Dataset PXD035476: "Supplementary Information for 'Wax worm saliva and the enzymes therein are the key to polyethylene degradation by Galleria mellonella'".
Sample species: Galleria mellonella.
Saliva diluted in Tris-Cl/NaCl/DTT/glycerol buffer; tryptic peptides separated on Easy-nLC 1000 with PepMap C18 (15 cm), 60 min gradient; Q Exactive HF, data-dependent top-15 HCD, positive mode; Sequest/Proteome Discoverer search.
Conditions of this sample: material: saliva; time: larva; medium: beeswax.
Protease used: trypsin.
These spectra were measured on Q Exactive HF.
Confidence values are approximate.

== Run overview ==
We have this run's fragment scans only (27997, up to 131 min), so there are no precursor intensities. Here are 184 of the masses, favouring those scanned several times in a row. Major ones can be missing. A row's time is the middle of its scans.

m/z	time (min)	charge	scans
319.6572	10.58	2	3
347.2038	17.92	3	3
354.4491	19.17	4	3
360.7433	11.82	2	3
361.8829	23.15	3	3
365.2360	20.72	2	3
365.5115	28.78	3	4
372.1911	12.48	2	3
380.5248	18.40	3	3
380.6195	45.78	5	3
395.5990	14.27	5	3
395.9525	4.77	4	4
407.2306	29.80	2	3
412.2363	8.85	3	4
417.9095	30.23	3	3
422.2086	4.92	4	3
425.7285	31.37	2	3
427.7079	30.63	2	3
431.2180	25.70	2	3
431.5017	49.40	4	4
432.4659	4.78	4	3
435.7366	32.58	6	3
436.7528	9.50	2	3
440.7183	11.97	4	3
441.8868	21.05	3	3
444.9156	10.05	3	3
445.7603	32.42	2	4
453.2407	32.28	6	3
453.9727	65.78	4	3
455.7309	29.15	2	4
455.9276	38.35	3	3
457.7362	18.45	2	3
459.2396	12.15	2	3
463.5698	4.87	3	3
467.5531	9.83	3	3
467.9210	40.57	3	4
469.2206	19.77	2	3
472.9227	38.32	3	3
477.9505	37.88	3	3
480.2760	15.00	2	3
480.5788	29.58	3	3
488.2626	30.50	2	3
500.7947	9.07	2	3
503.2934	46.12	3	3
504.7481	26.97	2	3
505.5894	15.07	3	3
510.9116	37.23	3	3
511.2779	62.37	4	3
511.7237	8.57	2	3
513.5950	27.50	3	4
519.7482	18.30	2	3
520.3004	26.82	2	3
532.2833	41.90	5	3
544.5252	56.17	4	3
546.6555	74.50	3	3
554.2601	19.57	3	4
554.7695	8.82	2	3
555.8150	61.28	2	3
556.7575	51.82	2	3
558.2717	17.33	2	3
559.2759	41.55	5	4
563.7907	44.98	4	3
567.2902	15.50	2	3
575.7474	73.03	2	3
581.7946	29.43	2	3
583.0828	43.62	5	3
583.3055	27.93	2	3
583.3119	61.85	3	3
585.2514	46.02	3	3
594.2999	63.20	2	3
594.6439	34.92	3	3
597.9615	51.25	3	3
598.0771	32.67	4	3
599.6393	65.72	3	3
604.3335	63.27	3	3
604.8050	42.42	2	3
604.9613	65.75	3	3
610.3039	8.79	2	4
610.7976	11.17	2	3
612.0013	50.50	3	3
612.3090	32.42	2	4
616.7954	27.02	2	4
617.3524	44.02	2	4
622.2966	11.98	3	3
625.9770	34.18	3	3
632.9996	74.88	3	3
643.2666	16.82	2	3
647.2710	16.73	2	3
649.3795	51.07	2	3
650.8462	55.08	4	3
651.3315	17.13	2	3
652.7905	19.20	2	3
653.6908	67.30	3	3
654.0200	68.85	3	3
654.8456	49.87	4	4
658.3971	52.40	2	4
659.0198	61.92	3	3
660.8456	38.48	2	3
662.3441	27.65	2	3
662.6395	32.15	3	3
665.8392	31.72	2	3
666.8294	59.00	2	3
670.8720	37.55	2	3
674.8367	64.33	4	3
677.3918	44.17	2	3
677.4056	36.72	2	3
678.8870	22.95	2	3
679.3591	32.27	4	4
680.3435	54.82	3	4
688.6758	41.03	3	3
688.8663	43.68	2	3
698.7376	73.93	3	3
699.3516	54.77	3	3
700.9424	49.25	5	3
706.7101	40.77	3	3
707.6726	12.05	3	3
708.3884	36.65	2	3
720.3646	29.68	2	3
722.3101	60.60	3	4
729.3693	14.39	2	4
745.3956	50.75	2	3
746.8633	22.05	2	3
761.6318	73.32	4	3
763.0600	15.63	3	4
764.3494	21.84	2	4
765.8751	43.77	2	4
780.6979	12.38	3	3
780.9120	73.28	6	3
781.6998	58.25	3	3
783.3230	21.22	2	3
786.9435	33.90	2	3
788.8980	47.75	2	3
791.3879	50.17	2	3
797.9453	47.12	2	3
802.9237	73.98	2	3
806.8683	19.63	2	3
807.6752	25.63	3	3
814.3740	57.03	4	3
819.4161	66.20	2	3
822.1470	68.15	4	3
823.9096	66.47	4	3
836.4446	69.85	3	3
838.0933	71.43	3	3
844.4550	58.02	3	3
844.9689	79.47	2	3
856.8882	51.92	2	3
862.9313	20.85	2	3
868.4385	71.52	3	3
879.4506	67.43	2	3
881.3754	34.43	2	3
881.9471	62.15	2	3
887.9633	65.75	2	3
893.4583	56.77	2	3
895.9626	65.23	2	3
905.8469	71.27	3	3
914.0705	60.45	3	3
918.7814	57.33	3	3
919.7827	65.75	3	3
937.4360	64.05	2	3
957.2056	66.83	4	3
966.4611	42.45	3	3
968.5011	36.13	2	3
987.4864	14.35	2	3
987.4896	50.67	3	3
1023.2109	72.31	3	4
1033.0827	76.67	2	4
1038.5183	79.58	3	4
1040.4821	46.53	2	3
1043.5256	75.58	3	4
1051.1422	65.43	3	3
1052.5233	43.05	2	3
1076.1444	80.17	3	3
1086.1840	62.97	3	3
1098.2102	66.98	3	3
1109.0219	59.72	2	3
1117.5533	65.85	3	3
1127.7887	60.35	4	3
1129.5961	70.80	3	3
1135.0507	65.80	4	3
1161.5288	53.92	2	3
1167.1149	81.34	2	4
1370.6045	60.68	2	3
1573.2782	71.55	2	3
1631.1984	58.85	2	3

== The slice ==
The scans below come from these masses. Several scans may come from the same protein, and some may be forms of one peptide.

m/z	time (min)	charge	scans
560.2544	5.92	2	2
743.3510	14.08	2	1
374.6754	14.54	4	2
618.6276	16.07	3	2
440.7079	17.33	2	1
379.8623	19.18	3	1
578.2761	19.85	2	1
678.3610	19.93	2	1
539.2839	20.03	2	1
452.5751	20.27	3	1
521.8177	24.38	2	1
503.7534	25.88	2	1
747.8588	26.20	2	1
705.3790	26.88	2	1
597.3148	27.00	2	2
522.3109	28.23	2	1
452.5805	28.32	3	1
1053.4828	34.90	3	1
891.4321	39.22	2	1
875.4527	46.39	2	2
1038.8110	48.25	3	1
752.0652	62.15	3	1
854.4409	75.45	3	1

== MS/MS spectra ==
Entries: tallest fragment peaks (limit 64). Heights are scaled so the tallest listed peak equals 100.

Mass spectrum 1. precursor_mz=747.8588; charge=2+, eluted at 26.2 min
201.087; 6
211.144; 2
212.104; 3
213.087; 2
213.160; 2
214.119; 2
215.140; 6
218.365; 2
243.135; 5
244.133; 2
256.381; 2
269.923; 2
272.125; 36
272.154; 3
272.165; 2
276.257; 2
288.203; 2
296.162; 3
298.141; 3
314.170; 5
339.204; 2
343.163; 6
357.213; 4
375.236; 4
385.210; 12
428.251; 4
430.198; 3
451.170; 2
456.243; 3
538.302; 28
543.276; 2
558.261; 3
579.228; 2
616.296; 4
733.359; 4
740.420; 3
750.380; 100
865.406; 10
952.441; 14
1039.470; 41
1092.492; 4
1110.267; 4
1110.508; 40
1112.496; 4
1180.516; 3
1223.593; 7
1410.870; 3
Best candidate: AAELASSDPDYSIR
P(correct): 0.99
Alternatives: none
Protein: Catalase (LOC113521268, A0A6J1X0T9)
Interpreted peaks:
| m/z | ion |
|---|---|
| 201.087 | AE internal |
| 213.087 | DP internal |
| 215.140 | EL-CO internal |
| 243.135 | EL internal |
| 244.133 | a3 |
| 272.125 | b3 |
| 288.203 | y2 |
| 296.162 | AEL-H2O internal |
| 314.170 | AEL internal |
| 357.213 | a4 |
| 375.236 | y3 |
| 385.210 | b4 |
| 428.251 | a5 |
| 456.243 | b5 |
| 538.302 | y4 |
| 543.276 | b6 |
| 733.359 | y6-NH3 |
| 750.380 | y6 |
| 865.406 | y7 |
| 952.441 | y8 |
| 1039.470 | y9 |
| 1092.492 | y10-H2O |
| 1110.508 | y10 |
| 1223.593 | y11 |

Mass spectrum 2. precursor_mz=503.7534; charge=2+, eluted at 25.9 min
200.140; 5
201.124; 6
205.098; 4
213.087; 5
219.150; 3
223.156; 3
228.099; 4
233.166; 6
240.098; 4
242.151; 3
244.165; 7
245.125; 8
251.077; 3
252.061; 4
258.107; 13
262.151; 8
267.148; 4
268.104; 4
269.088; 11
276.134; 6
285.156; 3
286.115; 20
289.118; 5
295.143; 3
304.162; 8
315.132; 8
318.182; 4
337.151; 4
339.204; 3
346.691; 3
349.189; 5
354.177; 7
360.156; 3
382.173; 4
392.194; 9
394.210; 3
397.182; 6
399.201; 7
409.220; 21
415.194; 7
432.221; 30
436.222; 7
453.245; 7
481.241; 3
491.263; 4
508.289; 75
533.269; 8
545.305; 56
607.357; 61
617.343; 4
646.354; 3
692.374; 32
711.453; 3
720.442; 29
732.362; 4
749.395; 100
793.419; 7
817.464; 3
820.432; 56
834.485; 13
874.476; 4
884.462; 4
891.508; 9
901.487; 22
Best candidate: DAAGFLQER
P(correct): 0.99
Alternatives: none
Protein: Catalase (LOC113521268, A0A6J1X0T9)
Interpreted peaks:
| m/z | ion |
|---|---|
| 205.098 | GF internal |
| 240.098 | b3-H2O |
| 242.151 | LQ internal |
| 258.107 | b3 |
| 276.134 | AGF internal |
| 304.162 | y2 |
| 315.132 | b4 |
| 318.182 | GFL internal |
| 346.691 | y5++ |
| 415.194 | y3-NH3 |
| 432.221 | y3 |
| 545.305 | y4 |
| 692.374 | y5 |
| 732.362 | y6-NH3 |
| 749.395 | y6 |
| 820.432 | y7 |
Probable second peptide in the scan: NGNLVVFSR/2 at m/z 503.28, with y2 262.151, b3 286.115, b4 399.201, y3 409.220, y4 508.289, y5 607.357, y6 720.442, y7 834.485, y8 891.508

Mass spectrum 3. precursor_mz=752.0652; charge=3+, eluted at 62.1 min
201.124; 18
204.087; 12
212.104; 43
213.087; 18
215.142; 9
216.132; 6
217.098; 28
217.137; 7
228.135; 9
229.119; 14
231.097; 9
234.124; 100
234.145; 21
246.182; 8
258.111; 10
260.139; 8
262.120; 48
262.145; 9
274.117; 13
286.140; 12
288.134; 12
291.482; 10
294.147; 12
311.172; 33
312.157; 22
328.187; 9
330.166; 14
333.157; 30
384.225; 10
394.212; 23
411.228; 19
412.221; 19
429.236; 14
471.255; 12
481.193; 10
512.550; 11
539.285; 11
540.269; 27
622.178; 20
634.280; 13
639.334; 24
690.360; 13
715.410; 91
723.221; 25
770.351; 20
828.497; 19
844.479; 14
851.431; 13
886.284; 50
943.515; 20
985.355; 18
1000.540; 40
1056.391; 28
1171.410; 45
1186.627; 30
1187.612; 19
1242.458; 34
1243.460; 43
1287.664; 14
Best candidate: ETVVEVPNVTWGDIGGLQNVK
P(correct): 0.99
Alternatives: none
Protein: vesicle-fusing ATPase (LOC113521577, A0A6J1X7Q9)
Interpreted peaks:
| m/z | ion |
|---|---|
| 213.087 | b2-H2O |
| 228.135 | IGG internal |
| 231.097 | b2 |
| 246.182 | y2 |
| 286.140 | GDI internal |
| 311.172 | VPN internal |
| 312.157 | b3-H2O |
| 328.187 | VVE internal |
| 330.166 | b3 |
| 411.228 | b4-H2O |
| 412.221 | PNVT internal |
| 429.236 | b4 |
| 471.255 | y4-NH3 |
| 540.269 | b5-H2O |
| 639.334 | b6-H2O |
| 715.410 | y7 |
| 828.497 | y8 |
| 851.431 | b8-NH3 |
| 943.515 | y9 |
| 1000.540 | y10 |
| 1186.627 | y11 |
| 1287.664 | y12 |

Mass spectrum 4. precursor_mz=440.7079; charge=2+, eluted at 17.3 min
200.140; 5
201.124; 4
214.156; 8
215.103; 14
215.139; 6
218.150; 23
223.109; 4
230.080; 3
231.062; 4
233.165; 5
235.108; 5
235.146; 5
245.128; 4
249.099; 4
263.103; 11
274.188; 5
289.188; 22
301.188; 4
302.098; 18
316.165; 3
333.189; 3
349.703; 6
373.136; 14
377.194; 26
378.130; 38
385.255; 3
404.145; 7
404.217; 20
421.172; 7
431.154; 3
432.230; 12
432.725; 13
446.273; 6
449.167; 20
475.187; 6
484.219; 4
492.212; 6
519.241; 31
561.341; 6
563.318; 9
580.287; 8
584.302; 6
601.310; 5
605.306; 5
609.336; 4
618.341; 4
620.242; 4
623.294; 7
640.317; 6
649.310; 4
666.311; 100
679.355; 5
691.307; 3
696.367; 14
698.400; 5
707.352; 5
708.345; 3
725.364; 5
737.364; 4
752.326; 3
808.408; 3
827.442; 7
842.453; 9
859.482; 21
Best candidate: DVFDDAAK
P(correct): 0.99
Alternatives: none
Protein: Catalase (LOC113521268, A0A6J1X0T9)
Interpreted peaks:
| m/z | ion |
|---|---|
| 200.140 | y2-H2O |
| 201.124 | y2-NH3 |
| 215.103 | b2 |
| 218.150 | y2 |
| 289.188 | y3 |
| 302.098 | DDA internal |
| 373.136 | DDAA internal |
| 378.130 | FDD internal |
| 404.217 | y4 |
| 449.167 | FDDA internal |
| 519.241 | y5 |
| 666.311 | y6 |

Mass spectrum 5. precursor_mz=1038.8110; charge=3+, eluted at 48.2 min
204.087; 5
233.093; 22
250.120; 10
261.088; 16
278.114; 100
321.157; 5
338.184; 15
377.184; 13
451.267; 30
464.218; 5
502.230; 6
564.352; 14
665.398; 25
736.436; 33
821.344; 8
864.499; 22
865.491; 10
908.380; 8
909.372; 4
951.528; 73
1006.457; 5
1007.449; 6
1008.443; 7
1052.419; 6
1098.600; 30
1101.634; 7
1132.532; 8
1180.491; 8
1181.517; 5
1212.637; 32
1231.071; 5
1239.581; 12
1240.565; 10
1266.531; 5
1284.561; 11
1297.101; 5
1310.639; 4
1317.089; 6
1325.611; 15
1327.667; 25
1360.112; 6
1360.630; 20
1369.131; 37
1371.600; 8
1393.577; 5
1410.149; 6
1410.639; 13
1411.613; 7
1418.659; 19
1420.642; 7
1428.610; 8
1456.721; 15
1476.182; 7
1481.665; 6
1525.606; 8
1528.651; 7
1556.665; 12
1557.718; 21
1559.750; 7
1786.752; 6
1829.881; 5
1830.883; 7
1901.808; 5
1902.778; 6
Best candidate: YNVSGDVDRYDSGQTEDNFSQATILYR isolated at M+1
P(correct): 0.99
Alternatives: none
Protein: Catalase (LOC113521268, A0A6J1X0T9)
Interpreted peaks:
| m/z | ion |
|---|---|
| 250.120 | a2 |
| 261.088 | b2-NH3 |
| 278.114 | b2 |
| 321.157 | y2-NH3 |
| 338.184 | y2 |
| 377.184 | b3 |
| 451.267 | y3 |
| 464.218 | b4 |
| 564.352 | y4 |
| 665.398 | y5 |
| 736.436 | y6 |
| 864.499 | y7 |
| 951.528 | y8 |
| 1006.457 | b9 |
| 1098.600 | y9 |
| 1132.532 | y19++ |
| 1180.491 | b21-H2O++ |
| 1212.637 | y10 |
| 1231.071 | y21-NH3++ |
| 1239.581 | y21++ |
| 1266.531 | b11-H2O |
| 1284.561 | b11 |
| 1297.101 | y22++ |
| 1310.639 | y11-NH3 |
| 1317.089 | y23-NH3++ |
| 1325.611 | y23++ |
| 1327.667 | y11 |
| 1360.112 | y24-H2O++ |
| 1360.630 | y24-NH3++ |
| 1369.131 | y24++ |
| 1371.600 | b12 |
| 1410.149 | y25-NH3++ |
| 1410.639 | y25-NH3++ isotope |
| 1418.659 | y25++ |
| 1428.610 | b13 |
| 1456.721 | y12 |
| 1556.665 | b14 |
| 1786.752 | b16 |
| 1829.881 | y16 |
| 1830.883 | y16 isotope |
| 1901.808 | b17 |

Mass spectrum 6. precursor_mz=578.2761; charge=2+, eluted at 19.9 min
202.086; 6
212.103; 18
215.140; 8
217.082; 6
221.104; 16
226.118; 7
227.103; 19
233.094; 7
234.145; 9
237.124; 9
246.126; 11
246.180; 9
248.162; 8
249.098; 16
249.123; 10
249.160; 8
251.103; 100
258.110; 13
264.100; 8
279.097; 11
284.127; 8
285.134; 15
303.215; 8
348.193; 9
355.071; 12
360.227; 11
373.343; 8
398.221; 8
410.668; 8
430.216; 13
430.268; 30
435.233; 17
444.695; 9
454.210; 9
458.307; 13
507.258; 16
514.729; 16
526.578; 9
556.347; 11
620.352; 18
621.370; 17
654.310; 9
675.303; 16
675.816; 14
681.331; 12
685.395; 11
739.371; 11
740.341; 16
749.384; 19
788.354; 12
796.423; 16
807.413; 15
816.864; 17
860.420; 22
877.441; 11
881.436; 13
Best candidate: DYQELM[Oxidation]NVK
P(correct): 0.85
Alternatives: something else (0.15)
Protein: Keratin, type II cytoskeletal 2 epidermal (KRT2, P35908, Homo sapiens) (or a close relative), a common contaminant
Interpreted peaks:
| m/z | ion |
|---|---|
| 246.180 | y2 |
| 251.103 | a2 |
| 279.097 | b2 |
| 360.227 | y3 |
| 430.216 | y7-H2O++ |
| 507.258 | y4 |
| 556.347 | y5-CH4SO |
| 749.384 | y6 |
| 860.420 | y7-NH3 |
| 877.441 | y7 |

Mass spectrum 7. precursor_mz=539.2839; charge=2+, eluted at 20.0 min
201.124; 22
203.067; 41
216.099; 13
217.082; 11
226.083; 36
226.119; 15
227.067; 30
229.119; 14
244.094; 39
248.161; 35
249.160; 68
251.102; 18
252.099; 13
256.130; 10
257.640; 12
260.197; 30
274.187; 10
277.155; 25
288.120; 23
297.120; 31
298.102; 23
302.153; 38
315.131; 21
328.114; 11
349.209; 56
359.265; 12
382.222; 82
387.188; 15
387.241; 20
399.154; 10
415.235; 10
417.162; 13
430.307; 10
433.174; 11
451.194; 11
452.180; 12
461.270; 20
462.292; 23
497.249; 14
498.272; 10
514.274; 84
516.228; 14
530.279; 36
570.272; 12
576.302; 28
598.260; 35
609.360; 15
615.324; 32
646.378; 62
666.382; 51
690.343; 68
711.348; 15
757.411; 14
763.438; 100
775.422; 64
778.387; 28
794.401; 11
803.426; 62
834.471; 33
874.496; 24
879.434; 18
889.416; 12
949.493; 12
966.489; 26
Best candidate: QDAPGFITTK
P(correct): 0.99
Alternatives: none
Protein: Catalase (LOC113521268, A0A6J1X0T9)
Interpreted peaks:
| m/z | ion |
|---|---|
| 216.099 | a2 |
| 226.083 | b2-H2O |
| 226.119 | APG internal |
| 227.067 | b2-NH3 |
| 244.094 | b2 |
| 248.161 | y2 |
| 297.120 | b3-H2O |
| 298.102 | b3-NH3 |
| 302.153 | PGF internal |
| 315.131 | b3 |
| 349.209 | y3 |
| 382.222 | y7++ |
| 415.235 | PGFI internal |
| 451.194 | b5-H2O |
| 452.180 | b5-NH3 |
| 462.292 | y4 |
| 530.279 | parent-H2O++ |
| 598.260 | b6-H2O |
| 609.360 | y5 |
| 666.382 | y6 |
| 711.348 | b7-H2O |
| 763.438 | y7 |
| 834.471 | y8 |
| 949.493 | y9 |
Probable second peptide in the scan: EADYASPTYTPQNR/3 at m/z 538.25, with y4 514.274, y5 615.324, y6 778.387, y7 879.434

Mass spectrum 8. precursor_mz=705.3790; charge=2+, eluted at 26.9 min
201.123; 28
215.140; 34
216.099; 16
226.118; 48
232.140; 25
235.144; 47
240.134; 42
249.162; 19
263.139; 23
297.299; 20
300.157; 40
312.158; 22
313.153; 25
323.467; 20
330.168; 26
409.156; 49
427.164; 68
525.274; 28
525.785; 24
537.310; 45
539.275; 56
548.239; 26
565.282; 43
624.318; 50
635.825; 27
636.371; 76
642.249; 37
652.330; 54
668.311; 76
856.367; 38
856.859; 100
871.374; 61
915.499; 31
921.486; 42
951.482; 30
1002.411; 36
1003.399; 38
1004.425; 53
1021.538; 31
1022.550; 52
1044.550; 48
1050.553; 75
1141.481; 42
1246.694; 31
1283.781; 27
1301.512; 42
Best candidate: no reliable match

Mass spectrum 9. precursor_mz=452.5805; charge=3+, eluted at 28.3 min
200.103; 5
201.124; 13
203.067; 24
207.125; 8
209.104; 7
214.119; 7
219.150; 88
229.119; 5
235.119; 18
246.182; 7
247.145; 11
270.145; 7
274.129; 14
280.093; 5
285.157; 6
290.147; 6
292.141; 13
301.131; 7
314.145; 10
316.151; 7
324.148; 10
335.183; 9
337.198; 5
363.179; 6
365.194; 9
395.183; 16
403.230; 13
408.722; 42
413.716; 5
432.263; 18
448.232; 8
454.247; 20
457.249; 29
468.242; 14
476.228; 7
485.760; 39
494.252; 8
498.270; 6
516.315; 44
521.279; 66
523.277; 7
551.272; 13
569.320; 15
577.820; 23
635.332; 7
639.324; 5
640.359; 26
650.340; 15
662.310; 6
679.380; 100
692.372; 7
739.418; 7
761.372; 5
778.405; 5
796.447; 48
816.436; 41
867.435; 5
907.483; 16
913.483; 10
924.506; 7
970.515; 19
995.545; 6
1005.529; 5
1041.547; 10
Best candidate: FVNAQGVAHWVK
P(correct): 0.99
Alternatives: none
Protein: Catalase (LOC113521268, A0A6J1X0T9)
Interpreted peaks:
| m/z | ion |
|---|---|
| 219.150 | a2 |
| 246.182 | y2 |
| 247.145 | b2 |
| 285.157 | VNA internal |
| 314.145 | NAQ internal |
| 365.194 | GVAH internal |
| 395.183 | AHW internal |
| 432.263 | y3 |
| 454.247 | y8-NH3++ |
| 494.252 | VAHW internal |
| 569.320 | y4 |
| 640.359 | y5 |
| 796.447 | y7 |
| 907.483 | y8-NH3 |
| 924.506 | y8 |
| 995.545 | y9 |
Probable second peptide in the scan: SDLAGPHYLLDR/3 at m/z 452.90, with b2 203.067, y2 290.147, b3 316.151, y3 403.230, y4 516.315, y5 679.380, y6 816.436, y8 970.515, y9 1041.547

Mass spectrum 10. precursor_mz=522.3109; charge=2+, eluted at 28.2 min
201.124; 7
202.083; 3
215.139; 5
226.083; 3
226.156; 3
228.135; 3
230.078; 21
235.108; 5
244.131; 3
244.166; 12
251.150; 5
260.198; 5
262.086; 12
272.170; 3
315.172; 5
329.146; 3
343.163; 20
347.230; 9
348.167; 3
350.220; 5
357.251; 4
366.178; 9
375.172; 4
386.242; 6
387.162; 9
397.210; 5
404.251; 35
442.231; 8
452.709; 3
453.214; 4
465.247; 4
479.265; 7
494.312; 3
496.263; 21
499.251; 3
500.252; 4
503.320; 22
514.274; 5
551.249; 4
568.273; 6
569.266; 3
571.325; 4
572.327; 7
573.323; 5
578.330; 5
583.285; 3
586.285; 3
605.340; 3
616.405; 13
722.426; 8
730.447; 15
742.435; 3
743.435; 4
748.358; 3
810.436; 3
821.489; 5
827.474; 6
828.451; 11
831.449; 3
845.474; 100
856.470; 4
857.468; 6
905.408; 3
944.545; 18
Best candidate: VVN[Deamidated]NLVGSLK
P(correct): 0.98
Alternatives: none
Protein: Catalase (LOC113521268, A0A6J1X0T9)
Interpreted peaks:
| m/z | ion |
|---|---|
| 201.124 | SL internal |
| 202.083 | N[Deamidated]N-CO internal |
| 228.135 | NL internal |
| 230.078 | N[Deamidated]N internal |
| 244.131 | VGS internal |
| 260.198 | y2 |
| 329.146 | VN[Deamidated]N internal |
| 343.163 | N[Deamidated]NL internal |
| 347.230 | y3 |
| 386.242 | y4-H2O |
| 404.251 | y4 |
| 442.231 | VN[Deamidated]NL internal |
| 503.320 | y5 |
| 616.405 | y6 |
| 730.447 | y7 |
| 828.451 | y8-NH3 |
| 845.474 | y8 |
| 944.545 | y9 |

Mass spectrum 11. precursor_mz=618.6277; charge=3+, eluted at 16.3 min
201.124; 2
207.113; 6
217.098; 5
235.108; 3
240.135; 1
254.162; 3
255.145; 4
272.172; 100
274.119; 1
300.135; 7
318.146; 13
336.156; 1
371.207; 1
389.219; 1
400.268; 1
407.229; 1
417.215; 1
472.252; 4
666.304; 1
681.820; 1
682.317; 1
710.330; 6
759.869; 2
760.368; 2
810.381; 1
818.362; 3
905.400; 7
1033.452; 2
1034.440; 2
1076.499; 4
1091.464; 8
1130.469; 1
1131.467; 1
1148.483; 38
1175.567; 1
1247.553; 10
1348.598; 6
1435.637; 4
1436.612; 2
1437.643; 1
Best candidate: FSTVGGESGSSDTVRDPR
P(correct): 0.90
Alternatives: none
Protein: Catalase (LOC113521268, A0A6J1X0T9)
Interpreted peaks:
| m/z | ion |
|---|---|
| 201.124 | TV internal |
| 207.113 | a2 |
| 217.098 | b2-H2O |
| 235.108 | b2 |
| 254.162 | y2-H2O |
| 255.145 | y2-NH3 |
| 272.172 | y2 |
| 318.146 | b3-H2O |
| 336.156 | b3 |
| 371.207 | VRD internal |
| 417.215 | b4-H2O |
| 472.252 | DTVR internal |
| 681.820 | y13++ |
| 682.317 | y13++ isotope |
| 710.330 | y14++ |
| 759.869 | y15++ |
| 760.368 | y15++ isotope |
| 810.381 | y16++ |

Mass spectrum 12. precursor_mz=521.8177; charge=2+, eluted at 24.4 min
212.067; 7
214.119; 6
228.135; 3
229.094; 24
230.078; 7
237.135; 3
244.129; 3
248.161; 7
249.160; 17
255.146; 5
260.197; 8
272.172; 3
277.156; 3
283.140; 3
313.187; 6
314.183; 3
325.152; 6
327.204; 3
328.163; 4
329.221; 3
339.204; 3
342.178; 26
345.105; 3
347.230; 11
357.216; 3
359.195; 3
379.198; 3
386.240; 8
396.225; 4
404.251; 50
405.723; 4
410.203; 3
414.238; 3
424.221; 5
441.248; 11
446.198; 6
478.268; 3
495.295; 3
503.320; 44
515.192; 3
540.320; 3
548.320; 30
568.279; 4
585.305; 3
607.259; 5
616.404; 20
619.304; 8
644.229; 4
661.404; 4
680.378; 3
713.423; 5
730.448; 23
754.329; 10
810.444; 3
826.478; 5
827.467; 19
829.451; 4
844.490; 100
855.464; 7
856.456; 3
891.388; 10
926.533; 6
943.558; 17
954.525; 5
Relative to scan 10, this peptide measures about 0.99 Da lighter. The peaks in common include scan 10's y2, y3, y4, y5, y6 and y7. Moved by the same mass: scan 10's y8 to 844.490, y9 to 943.558.
Best candidate: VVNNLVGSLK
P(correct): 0.99
Alternatives: none
Protein: Catalase (LOC113521268, A0A6J1X0T9)
Interpreted peaks:
| m/z | ion |
|---|---|
| 214.119 | VN internal |
| 228.135 | NL internal |
| 229.094 | NN internal |
| 244.129 | VGS internal |
| 260.197 | y2 |
| 313.187 | b3 |
| 327.204 | NLV internal |
| 328.163 | VNN internal |
| 329.221 | y3-H2O |
| 342.178 | NNL internal |
| 347.230 | y3 |
| 357.216 | y7-NH3++ |
| 386.240 | y4-H2O |
| 404.251 | y4 |
| 410.203 | b4-NH3 |
| 414.238 | y8-NH3++ |
| 441.248 | VNNL internal |
| 503.320 | y5 |
| 540.320 | b5 |
| 616.404 | y6 |
| 713.423 | y7-NH3 |
| 730.448 | y7 |
| 826.478 | y8-H2O |
| 827.467 | y8-NH3 |
| 844.490 | y8 |
| 926.533 | y9-NH3 |
| 943.558 | y9 |

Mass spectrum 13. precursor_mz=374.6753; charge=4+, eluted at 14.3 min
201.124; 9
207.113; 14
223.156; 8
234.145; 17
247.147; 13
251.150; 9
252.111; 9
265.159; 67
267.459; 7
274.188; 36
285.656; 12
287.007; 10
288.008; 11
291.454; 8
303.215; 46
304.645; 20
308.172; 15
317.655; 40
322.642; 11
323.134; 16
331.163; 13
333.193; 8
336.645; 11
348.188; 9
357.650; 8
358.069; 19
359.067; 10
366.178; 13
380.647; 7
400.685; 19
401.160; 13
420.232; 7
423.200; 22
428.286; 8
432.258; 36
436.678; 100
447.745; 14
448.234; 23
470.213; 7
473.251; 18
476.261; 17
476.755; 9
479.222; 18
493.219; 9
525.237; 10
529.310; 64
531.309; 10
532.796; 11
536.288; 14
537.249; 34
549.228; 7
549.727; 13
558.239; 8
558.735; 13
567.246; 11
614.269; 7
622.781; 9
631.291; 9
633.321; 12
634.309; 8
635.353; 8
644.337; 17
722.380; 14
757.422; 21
Best candidate: unassigned
Part of the spectrum fits: KLSVIGHLDPEKR/4 at m/z 373.72, with y2 303.215, b4 428.286, y3 432.258, y4 529.310, y5 644.337, y6 757.422

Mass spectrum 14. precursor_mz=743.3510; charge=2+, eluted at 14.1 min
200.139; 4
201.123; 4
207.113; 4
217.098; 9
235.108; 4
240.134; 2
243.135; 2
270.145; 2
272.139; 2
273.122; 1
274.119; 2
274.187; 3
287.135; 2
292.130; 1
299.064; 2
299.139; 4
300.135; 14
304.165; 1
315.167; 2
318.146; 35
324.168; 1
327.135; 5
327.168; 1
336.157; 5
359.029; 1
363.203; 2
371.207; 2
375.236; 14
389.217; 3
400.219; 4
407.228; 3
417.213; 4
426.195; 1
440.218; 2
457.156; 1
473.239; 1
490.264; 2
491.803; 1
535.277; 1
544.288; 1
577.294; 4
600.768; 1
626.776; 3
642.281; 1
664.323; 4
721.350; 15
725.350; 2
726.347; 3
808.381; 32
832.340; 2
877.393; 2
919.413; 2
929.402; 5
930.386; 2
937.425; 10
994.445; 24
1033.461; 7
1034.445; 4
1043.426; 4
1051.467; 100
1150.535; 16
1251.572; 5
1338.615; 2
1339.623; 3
Best candidate: FSTVGGESGSSDTVR
P(correct): 0.90
Alternatives: none
Protein: Catalase (LOC113521268, A0A6J1X0T9)
Interpreted peaks:
| m/z | ion |
|---|---|
| 201.123 | TV internal |
| 207.113 | a2 |
| 217.098 | b2-H2O |
| 235.108 | b2 |
| 274.187 | y2 |
| 315.167 | TVGG internal |
| 318.146 | b3-H2O |
| 336.157 | b3 |
| 375.236 | y3 |
| 417.213 | b4-H2O |
| 473.239 | y4-NH3 |
| 490.264 | y4 |
| 577.294 | y5 |
| 664.323 | y6 |
| 721.350 | y7 |
| 808.381 | y8 |
| 919.413 | y9-H2O |
| 937.425 | y9 |
| 994.445 | y10 |
| 1033.461 | y11-H2O |
| 1034.445 | y11-NH3 |
| 1051.467 | y11 |
| 1150.535 | y12 |
| 1251.572 | y13 |
| 1338.615 | y14 |
| 1339.623 | y14 isotope |

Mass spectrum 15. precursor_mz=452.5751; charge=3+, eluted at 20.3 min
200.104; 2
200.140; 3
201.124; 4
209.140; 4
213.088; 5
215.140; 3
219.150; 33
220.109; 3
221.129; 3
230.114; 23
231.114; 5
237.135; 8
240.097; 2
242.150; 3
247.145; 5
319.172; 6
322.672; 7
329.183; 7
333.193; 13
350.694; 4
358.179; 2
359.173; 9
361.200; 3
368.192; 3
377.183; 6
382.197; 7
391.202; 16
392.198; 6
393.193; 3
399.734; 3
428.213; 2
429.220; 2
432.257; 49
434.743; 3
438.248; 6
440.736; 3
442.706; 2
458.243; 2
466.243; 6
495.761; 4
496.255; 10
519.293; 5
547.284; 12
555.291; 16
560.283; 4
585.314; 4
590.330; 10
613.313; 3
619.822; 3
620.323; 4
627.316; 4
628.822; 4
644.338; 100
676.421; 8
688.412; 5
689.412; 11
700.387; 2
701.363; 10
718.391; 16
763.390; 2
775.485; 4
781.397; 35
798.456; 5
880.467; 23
Best candidate: VFTQVHPDLGSR
P(correct): 0.99
Alternatives: none
Protein: Catalase (LOC113521268, A0A6J1X0T9)
Interpreted peaks:
| m/z | ion |
|---|---|
| 209.140 | VH-CO internal |
| 213.088 | PD internal |
| 219.150 | a2 |
| 230.114 | TQ internal |
| 237.135 | VH internal |
| 247.145 | b2 |
| 319.172 | y3 |
| 322.672 | y6++ |
| 329.183 | TQV internal |
| 359.173 | FTQ-H2O internal |
| 377.183 | FTQ internal |
| 382.197 | y7-H2O++ |
| 391.202 | y7++ |
| 432.257 | y4 |
| 440.736 | y8++ |
| 458.243 | b4-H2O |
| 466.243 | TQVH internal |
| 495.761 | y9-H2O++ |
| 496.255 | y9-NH3++ |
| 547.284 | y5 |
| 555.291 | y10++ |
| 619.822 | y11-H2O++ |
| 620.323 | y11-H2O++ isotope |
| 627.316 | y6-NH3 |
| 628.822 | y11++ |
| 644.338 | y6 |
| 763.390 | y7-H2O |
| 781.397 | y7 |
| 880.467 | y8 |

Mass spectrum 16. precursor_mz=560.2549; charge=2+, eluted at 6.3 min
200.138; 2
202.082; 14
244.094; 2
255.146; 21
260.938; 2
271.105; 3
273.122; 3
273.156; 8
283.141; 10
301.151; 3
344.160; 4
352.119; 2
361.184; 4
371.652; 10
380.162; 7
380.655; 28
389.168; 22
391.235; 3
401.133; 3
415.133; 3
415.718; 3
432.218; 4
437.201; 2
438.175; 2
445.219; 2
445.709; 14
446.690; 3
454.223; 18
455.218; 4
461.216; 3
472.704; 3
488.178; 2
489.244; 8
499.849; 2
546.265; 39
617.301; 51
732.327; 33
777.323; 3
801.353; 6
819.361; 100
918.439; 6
Best candidate: GGSVSDAGGAADR
P(correct): 0.99
Alternatives: none
Protein: vesicle-fusing ATPase (LOC113521577, A0A6J1X7Q9)
Interpreted peaks:
| m/z | ion |
|---|---|
| 202.082 | b3 |
| 244.094 | DAG internal |
| 273.122 | y2-NH3 |
| 273.156 | a4 |
| 283.141 | b4-H2O |
| 301.151 | b4 |
| 344.160 | y3-NH3 |
| 361.184 | y3 |
| 389.168 | SVSD internal |
| 432.218 | y4 |
| 489.244 | y5 |
| 546.265 | y6 |
| 617.301 | y7 |
| 732.327 | y8 |
| 801.353 | y9-H2O |
| 819.361 | y9 |

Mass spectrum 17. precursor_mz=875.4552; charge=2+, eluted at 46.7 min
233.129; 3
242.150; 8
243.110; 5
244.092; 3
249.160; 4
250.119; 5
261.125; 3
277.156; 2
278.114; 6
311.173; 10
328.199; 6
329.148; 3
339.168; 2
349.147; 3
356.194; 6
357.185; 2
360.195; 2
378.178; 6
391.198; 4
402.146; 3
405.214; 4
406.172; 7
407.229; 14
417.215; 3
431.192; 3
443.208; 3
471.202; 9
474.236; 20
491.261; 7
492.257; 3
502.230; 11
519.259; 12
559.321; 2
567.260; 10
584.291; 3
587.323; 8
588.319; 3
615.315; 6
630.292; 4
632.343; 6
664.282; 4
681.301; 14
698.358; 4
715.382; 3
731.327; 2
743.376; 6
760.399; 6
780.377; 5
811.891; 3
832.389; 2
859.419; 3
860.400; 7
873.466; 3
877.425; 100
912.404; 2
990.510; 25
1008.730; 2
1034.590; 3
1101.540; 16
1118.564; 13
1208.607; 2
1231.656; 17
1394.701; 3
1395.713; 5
Best candidate: LGANYLQIPVNC[Carbamidomethyl]PYK
P(correct): 0.99
Alternatives: none
Protein: Catalase (LOC113521268, A0A6J1X0T9)
Interpreted peaks:
| m/z | ion |
|---|---|
| 233.129 | PY-CO internal |
| 242.150 | b3 |
| 243.110 | GAN internal |
| 249.160 | YL-CO internal |
| 250.119 | NY-CO internal |
| 261.125 | PY internal |
| 277.156 | YL internal |
| 278.114 | NY internal |
| 311.173 | PVN internal |
| 328.199 | a4 |
| 339.168 | b4-NH3 |
| 356.194 | b4 |
| 391.198 | NYL internal |
| 405.214 | YLQ internal |
| 406.172 | GANY internal |
| 407.229 | y3 |
| 471.202 | PVNC[Carbamidomethyl] internal |
| 491.261 | a5 |
| 502.230 | b5-NH3 |
| 519.259 | b5 |
| 567.260 | y4 |
| 615.315 | b6-NH3 |
| 632.343 | b6 |
| 664.282 | y5-NH3 |
| 681.301 | y5 |
| 743.376 | b7-NH3 |
| 760.399 | b7 |
| 780.377 | y6 |
| 860.400 | y7-NH3 |
| 877.425 | y7 |
| 990.510 | y8 |
| 1101.540 | y9-NH3 |
| 1118.564 | y9 |
| 1231.656 | y10 |
| 1394.701 | y11 |
| 1395.713 | y11 isotope |

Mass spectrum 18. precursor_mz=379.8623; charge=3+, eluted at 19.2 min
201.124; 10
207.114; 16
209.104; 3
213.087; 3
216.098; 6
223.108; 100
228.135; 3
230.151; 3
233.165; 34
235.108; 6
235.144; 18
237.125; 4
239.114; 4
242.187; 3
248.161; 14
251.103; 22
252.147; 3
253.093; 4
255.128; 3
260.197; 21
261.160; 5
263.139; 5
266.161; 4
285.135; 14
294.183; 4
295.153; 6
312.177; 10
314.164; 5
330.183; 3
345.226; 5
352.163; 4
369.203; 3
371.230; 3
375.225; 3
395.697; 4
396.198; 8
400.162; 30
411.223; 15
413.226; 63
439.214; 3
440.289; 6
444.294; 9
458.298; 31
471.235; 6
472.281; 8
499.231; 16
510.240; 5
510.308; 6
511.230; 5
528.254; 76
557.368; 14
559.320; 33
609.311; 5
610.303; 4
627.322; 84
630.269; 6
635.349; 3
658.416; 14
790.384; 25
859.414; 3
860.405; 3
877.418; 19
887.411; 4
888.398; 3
Best candidate: LFSYVDTHR
P(correct): 0.99
Alternatives: none
Protein: Catalase (LOC113521268, A0A6J1X0T9)
Interpreted peaks:
| m/z | ion |
|---|---|
| 207.114 | y3++ |
| 223.108 | SY-CO internal |
| 233.165 | a2 |
| 235.108 | FS internal |
| 235.144 | YV-CO internal |
| 239.114 | TH internal |
| 251.103 | SY internal |
| 261.160 | b2 |
| 263.139 | YV internal |
| 295.153 | y2-NH3 |
| 312.177 | y2 |
| 314.164 | y5++ |
| 330.183 | b3-H2O |
| 395.697 | y6++ |
| 396.198 | y3-NH3 |
| 413.226 | y3 |
| 439.214 | y7++ |
| 510.240 | y4-H2O |
| 511.230 | y4-NH3 |
| 528.254 | y4 |
| 609.311 | y5-H2O |
| 627.322 | y5 |
| 790.384 | y6 |
| 859.414 | y7-H2O |
| 877.418 | y7 |
Probable second peptide in the scan: FHDVMVYTK/3 at m/z 380.52, with y2 248.161, b2 285.135, b3 400.162, y3 411.223, b4 499.231, b5 630.269

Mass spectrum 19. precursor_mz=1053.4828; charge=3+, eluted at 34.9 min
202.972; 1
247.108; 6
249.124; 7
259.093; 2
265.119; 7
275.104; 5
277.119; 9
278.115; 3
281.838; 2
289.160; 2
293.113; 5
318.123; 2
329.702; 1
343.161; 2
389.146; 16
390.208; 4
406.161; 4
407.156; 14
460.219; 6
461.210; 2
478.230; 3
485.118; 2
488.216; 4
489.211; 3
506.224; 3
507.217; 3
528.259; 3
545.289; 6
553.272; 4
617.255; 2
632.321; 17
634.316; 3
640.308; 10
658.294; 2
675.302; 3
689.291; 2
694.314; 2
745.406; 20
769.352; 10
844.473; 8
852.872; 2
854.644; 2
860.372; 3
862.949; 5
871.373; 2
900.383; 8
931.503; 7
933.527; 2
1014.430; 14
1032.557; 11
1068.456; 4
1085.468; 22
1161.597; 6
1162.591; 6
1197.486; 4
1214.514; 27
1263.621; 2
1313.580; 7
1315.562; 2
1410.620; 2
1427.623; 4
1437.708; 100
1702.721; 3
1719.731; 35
Best candidate: no peptide assigned

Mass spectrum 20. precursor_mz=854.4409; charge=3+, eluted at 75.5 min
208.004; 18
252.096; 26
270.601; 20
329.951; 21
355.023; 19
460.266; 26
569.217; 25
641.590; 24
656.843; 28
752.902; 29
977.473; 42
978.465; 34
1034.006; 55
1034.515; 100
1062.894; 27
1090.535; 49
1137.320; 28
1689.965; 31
Best candidate: NGPLLLQDVNFIDELSAFDRER
P(correct): 0.60
Alternatives: something else (0.40)
Protein: Catalase (LOC113521268, A0A6J1X0T9), if the peptide is right
Interpreted peaks:
| m/z | ion |
|---|---|
| 252.096 | b3-NH3 |
| 460.266 | y3 |
| 977.473 | y16++ |
| 1034.006 | y17++ |
| 1034.515 | y17++ isotope |
| 1090.535 | y18++ |

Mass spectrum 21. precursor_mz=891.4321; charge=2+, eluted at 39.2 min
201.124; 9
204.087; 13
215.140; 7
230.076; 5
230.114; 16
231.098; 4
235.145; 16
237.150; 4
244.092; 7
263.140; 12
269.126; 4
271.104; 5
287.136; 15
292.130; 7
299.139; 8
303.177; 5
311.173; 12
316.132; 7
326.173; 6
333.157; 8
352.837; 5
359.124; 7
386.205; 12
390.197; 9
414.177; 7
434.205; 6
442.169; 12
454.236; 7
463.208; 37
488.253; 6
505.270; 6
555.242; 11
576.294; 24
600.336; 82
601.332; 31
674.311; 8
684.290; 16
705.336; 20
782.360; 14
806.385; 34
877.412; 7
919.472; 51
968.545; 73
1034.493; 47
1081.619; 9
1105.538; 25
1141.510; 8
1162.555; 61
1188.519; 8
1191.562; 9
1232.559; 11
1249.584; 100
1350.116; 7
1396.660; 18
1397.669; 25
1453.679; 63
Best candidate: VTQGFSGADLTEIC[Carbamidomethyl]QR
P(correct): 0.99
Alternatives: none
Protein: vesicle-fusing ATPase (LOC113521577, A0A6J1X7Q9)
Interpreted peaks:
| m/z | ion |
|---|---|
| 201.124 | b2 |
| 215.140 | LT internal |
| 230.114 | TQ internal |
| 231.098 | TE internal |
| 244.092 | GAD internal |
| 269.126 | TQG-H2O internal |
| 287.136 | TQG internal |
| 292.130 | GFS internal |
| 303.177 | y2 |
| 311.173 | b3-H2O |
| 333.157 | QGF internal |
| 386.205 | b4 |
| 434.205 | TQGF internal |
| 463.208 | y3 |
| 576.294 | y4 |
| 705.336 | y5 |
| 782.360 | y14-H2O++ |
| 806.385 | y6 |
| 919.472 | y7 |
| 1034.493 | y8 |
| 1105.538 | y9 |
| 1162.555 | y10 |
| 1232.559 | y11-NH3 |
| 1249.584 | y11 |
| 1396.660 | y12 |
| 1397.669 | y12 isotope |
| 1453.679 | y13 |

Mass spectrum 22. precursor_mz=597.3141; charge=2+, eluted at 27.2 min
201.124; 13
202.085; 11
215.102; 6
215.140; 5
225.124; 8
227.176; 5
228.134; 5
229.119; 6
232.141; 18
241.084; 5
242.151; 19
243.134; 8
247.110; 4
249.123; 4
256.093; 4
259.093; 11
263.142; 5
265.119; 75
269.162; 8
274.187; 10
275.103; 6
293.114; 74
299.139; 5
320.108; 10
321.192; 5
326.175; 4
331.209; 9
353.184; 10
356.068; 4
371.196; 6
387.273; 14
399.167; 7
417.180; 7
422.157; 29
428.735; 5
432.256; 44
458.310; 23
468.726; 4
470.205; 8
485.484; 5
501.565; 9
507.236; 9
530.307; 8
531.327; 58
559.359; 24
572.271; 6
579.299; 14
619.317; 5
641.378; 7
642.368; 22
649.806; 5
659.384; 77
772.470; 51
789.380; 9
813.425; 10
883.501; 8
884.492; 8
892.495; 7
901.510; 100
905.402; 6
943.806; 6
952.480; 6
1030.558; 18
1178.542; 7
Best candidate: YEELQVTVGR
P(correct): 0.99
Alternatives: none
Protein: Keratin, type II cytoskeletal 2 epidermal (KRT2, P35908, Homo sapiens) (or a close relative), a common contaminant
Interpreted peaks:
| m/z | ion |
|---|---|
| 201.124 | VT internal |
| 215.140 | EL-CO internal |
| 225.124 | EL-H2O internal |
| 228.134 | QV internal |
| 232.141 | y2 |
| 241.084 | EE-H2O internal |
| 242.151 | LQ internal |
| 243.134 | EL internal |
| 259.093 | EE internal |
| 265.119 | a2 |
| 275.103 | b2-H2O |
| 293.114 | b2 |
| 321.192 | y6-H2O++ |
| 331.209 | y3 |
| 353.184 | ELQ-H2O internal |
| 371.196 | ELQ internal |
| 422.157 | b3 |
| 432.256 | y4 |
| 531.327 | y5 |
| 641.378 | y6-H2O |
| 659.384 | y6 |
| 772.470 | y7 |
| 883.501 | y8-H2O |
| 884.492 | y8-NH3 |
| 901.510 | y8 |
| 1030.558 | y9 |

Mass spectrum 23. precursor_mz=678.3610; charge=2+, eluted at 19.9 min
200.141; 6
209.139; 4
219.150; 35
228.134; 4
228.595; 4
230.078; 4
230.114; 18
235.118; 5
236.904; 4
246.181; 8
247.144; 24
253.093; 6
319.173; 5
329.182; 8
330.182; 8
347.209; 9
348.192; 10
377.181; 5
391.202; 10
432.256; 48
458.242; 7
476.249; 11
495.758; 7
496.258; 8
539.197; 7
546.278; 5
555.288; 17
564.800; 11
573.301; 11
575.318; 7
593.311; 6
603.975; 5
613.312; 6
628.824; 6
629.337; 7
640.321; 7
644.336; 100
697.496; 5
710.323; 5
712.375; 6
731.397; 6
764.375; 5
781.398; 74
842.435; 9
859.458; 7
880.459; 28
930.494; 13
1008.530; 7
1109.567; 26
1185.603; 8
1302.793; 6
Same neutral mass as scan 15, in a different charge state and at about the same time. Shared peaks include scan 15's y3, y4, y6, y7, y7++, y8, y10++ and y11++.
Best candidate: VFTQVHPDLGSR
P(correct): 0.99
Alternatives: none
Protein: Catalase (LOC113521268, A0A6J1X0T9)
Interpreted peaks:
| m/z | ion |
|---|---|
| 200.141 | QV-CO internal |
| 219.150 | a2 |
| 228.134 | QV internal |
| 230.114 | TQ internal |
| 235.118 | HP internal |
| 247.144 | b2 |
| 319.173 | y3 |
| 329.182 | TQV internal |
| 330.182 | b3-H2O |
| 348.192 | b3 |
| 377.181 | FTQ internal |
| 391.202 | y7++ |
| 432.256 | y4 |
| 458.242 | b4-H2O |
| 476.249 | b4 |
| 495.758 | y9-H2O++ |
| 496.258 | y9-H2O++ isotope |
| 546.278 | y10-H2O++ |
| 555.288 | y10++ |
| 575.318 | b5 |
| 628.824 | y11++ |
| 644.336 | y6 |
| 712.375 | b6 |
| 764.375 | y7-NH3 |
| 781.398 | y7 |
| 880.459 | y8 |
| 1008.530 | y9 |
| 1109.567 | y10 |

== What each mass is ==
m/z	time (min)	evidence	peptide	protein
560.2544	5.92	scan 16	GGSVSDAGGAADR	vesicle-fusing ATPase (A0A6J1X7Q9)
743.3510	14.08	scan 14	FSTVGGESGSSDTVR	Catalase (A0A6J1X0T9)
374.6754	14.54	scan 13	no label	-
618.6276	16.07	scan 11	FSTVGGESGSSDTVRDPR	Catalase (A0A6J1X0T9)
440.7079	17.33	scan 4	DVFDDAAK	Catalase (A0A6J1X0T9)
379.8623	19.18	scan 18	LFSYVDTHR	Catalase (A0A6J1X0T9)
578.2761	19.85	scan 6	DYQELM[Oxidation]NVK	KRT2 of Homo sapiens (or a close relative), a contaminant
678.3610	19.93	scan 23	VFTQVHPDLGSR	Catalase (A0A6J1X0T9)
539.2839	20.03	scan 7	QDAPGFITTK	Catalase (A0A6J1X0T9)
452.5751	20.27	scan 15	VFTQVHPDLGSR	Catalase (A0A6J1X0T9)
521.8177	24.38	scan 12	VVNNLVGSLK	Catalase (A0A6J1X0T9)
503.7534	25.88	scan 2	DAAGFLQER	Catalase (A0A6J1X0T9)
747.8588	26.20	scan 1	AAELASSDPDYSIR	Catalase (A0A6J1X0T9)
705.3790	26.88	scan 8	no label	-
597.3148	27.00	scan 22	YEELQVTVGR	KRT2 of Homo sapiens (or a close relative), a contaminant
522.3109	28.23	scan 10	VVN[Deamidated]NLVGSLK	Catalase (A0A6J1X0T9)
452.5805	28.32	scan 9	FVNAQGVAHWVK	Catalase (A0A6J1X0T9)
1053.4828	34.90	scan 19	no label	-
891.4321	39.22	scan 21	VTQGFSGADLTEIC[Carbamidomethyl]QR	vesicle-fusing ATPase (A0A6J1X7Q9)
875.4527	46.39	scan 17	LGANYLQIPVNC[Carbamidomethyl]PYK	Catalase (A0A6J1X0T9)
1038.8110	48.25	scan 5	YNVSGDVDRYDSGQTEDNFSQATILYR isolated at M+1	Catalase (A0A6J1X0T9)
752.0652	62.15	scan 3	ETVVEVPNVTWGDIGGLQNVK	vesicle-fusing ATPase (A0A6J1X7Q9)
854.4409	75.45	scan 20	NGPLLLQDVNFIDELSAFDRER (uncertain)	Catalase (A0A6J1X0T9), if the peptide is right

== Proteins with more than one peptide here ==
- Scans 1, 2, 4, 5, 7, 9, 10, 11, 12, 14, 15, 17, 18 and 23: 12 peptides of Catalase (LOC113521268, A0A6J1X0T9). These scans cover residues 19-28, 111-128, 220-231, 248-261, 353-361, 364-378, 422-456, 459-477 and 481-492 of its 507 residues. Scan 20 may belong here too.
- Scans 3, 16 and 21: 3 peptides of vesicle-fusing ATPase (LOC113521577, A0A6J1X7Q9). These scans cover residues 464-484, 585-597 and 676-691 of its 805 residues.
- Scans 6 and 22: 2 peptides of Keratin, type II cytoskeletal 2 epidermal (KRT2, P35908, Homo sapiens), a common contaminant. These scans cover residues 375-384 and 462-470 of its 639 residues.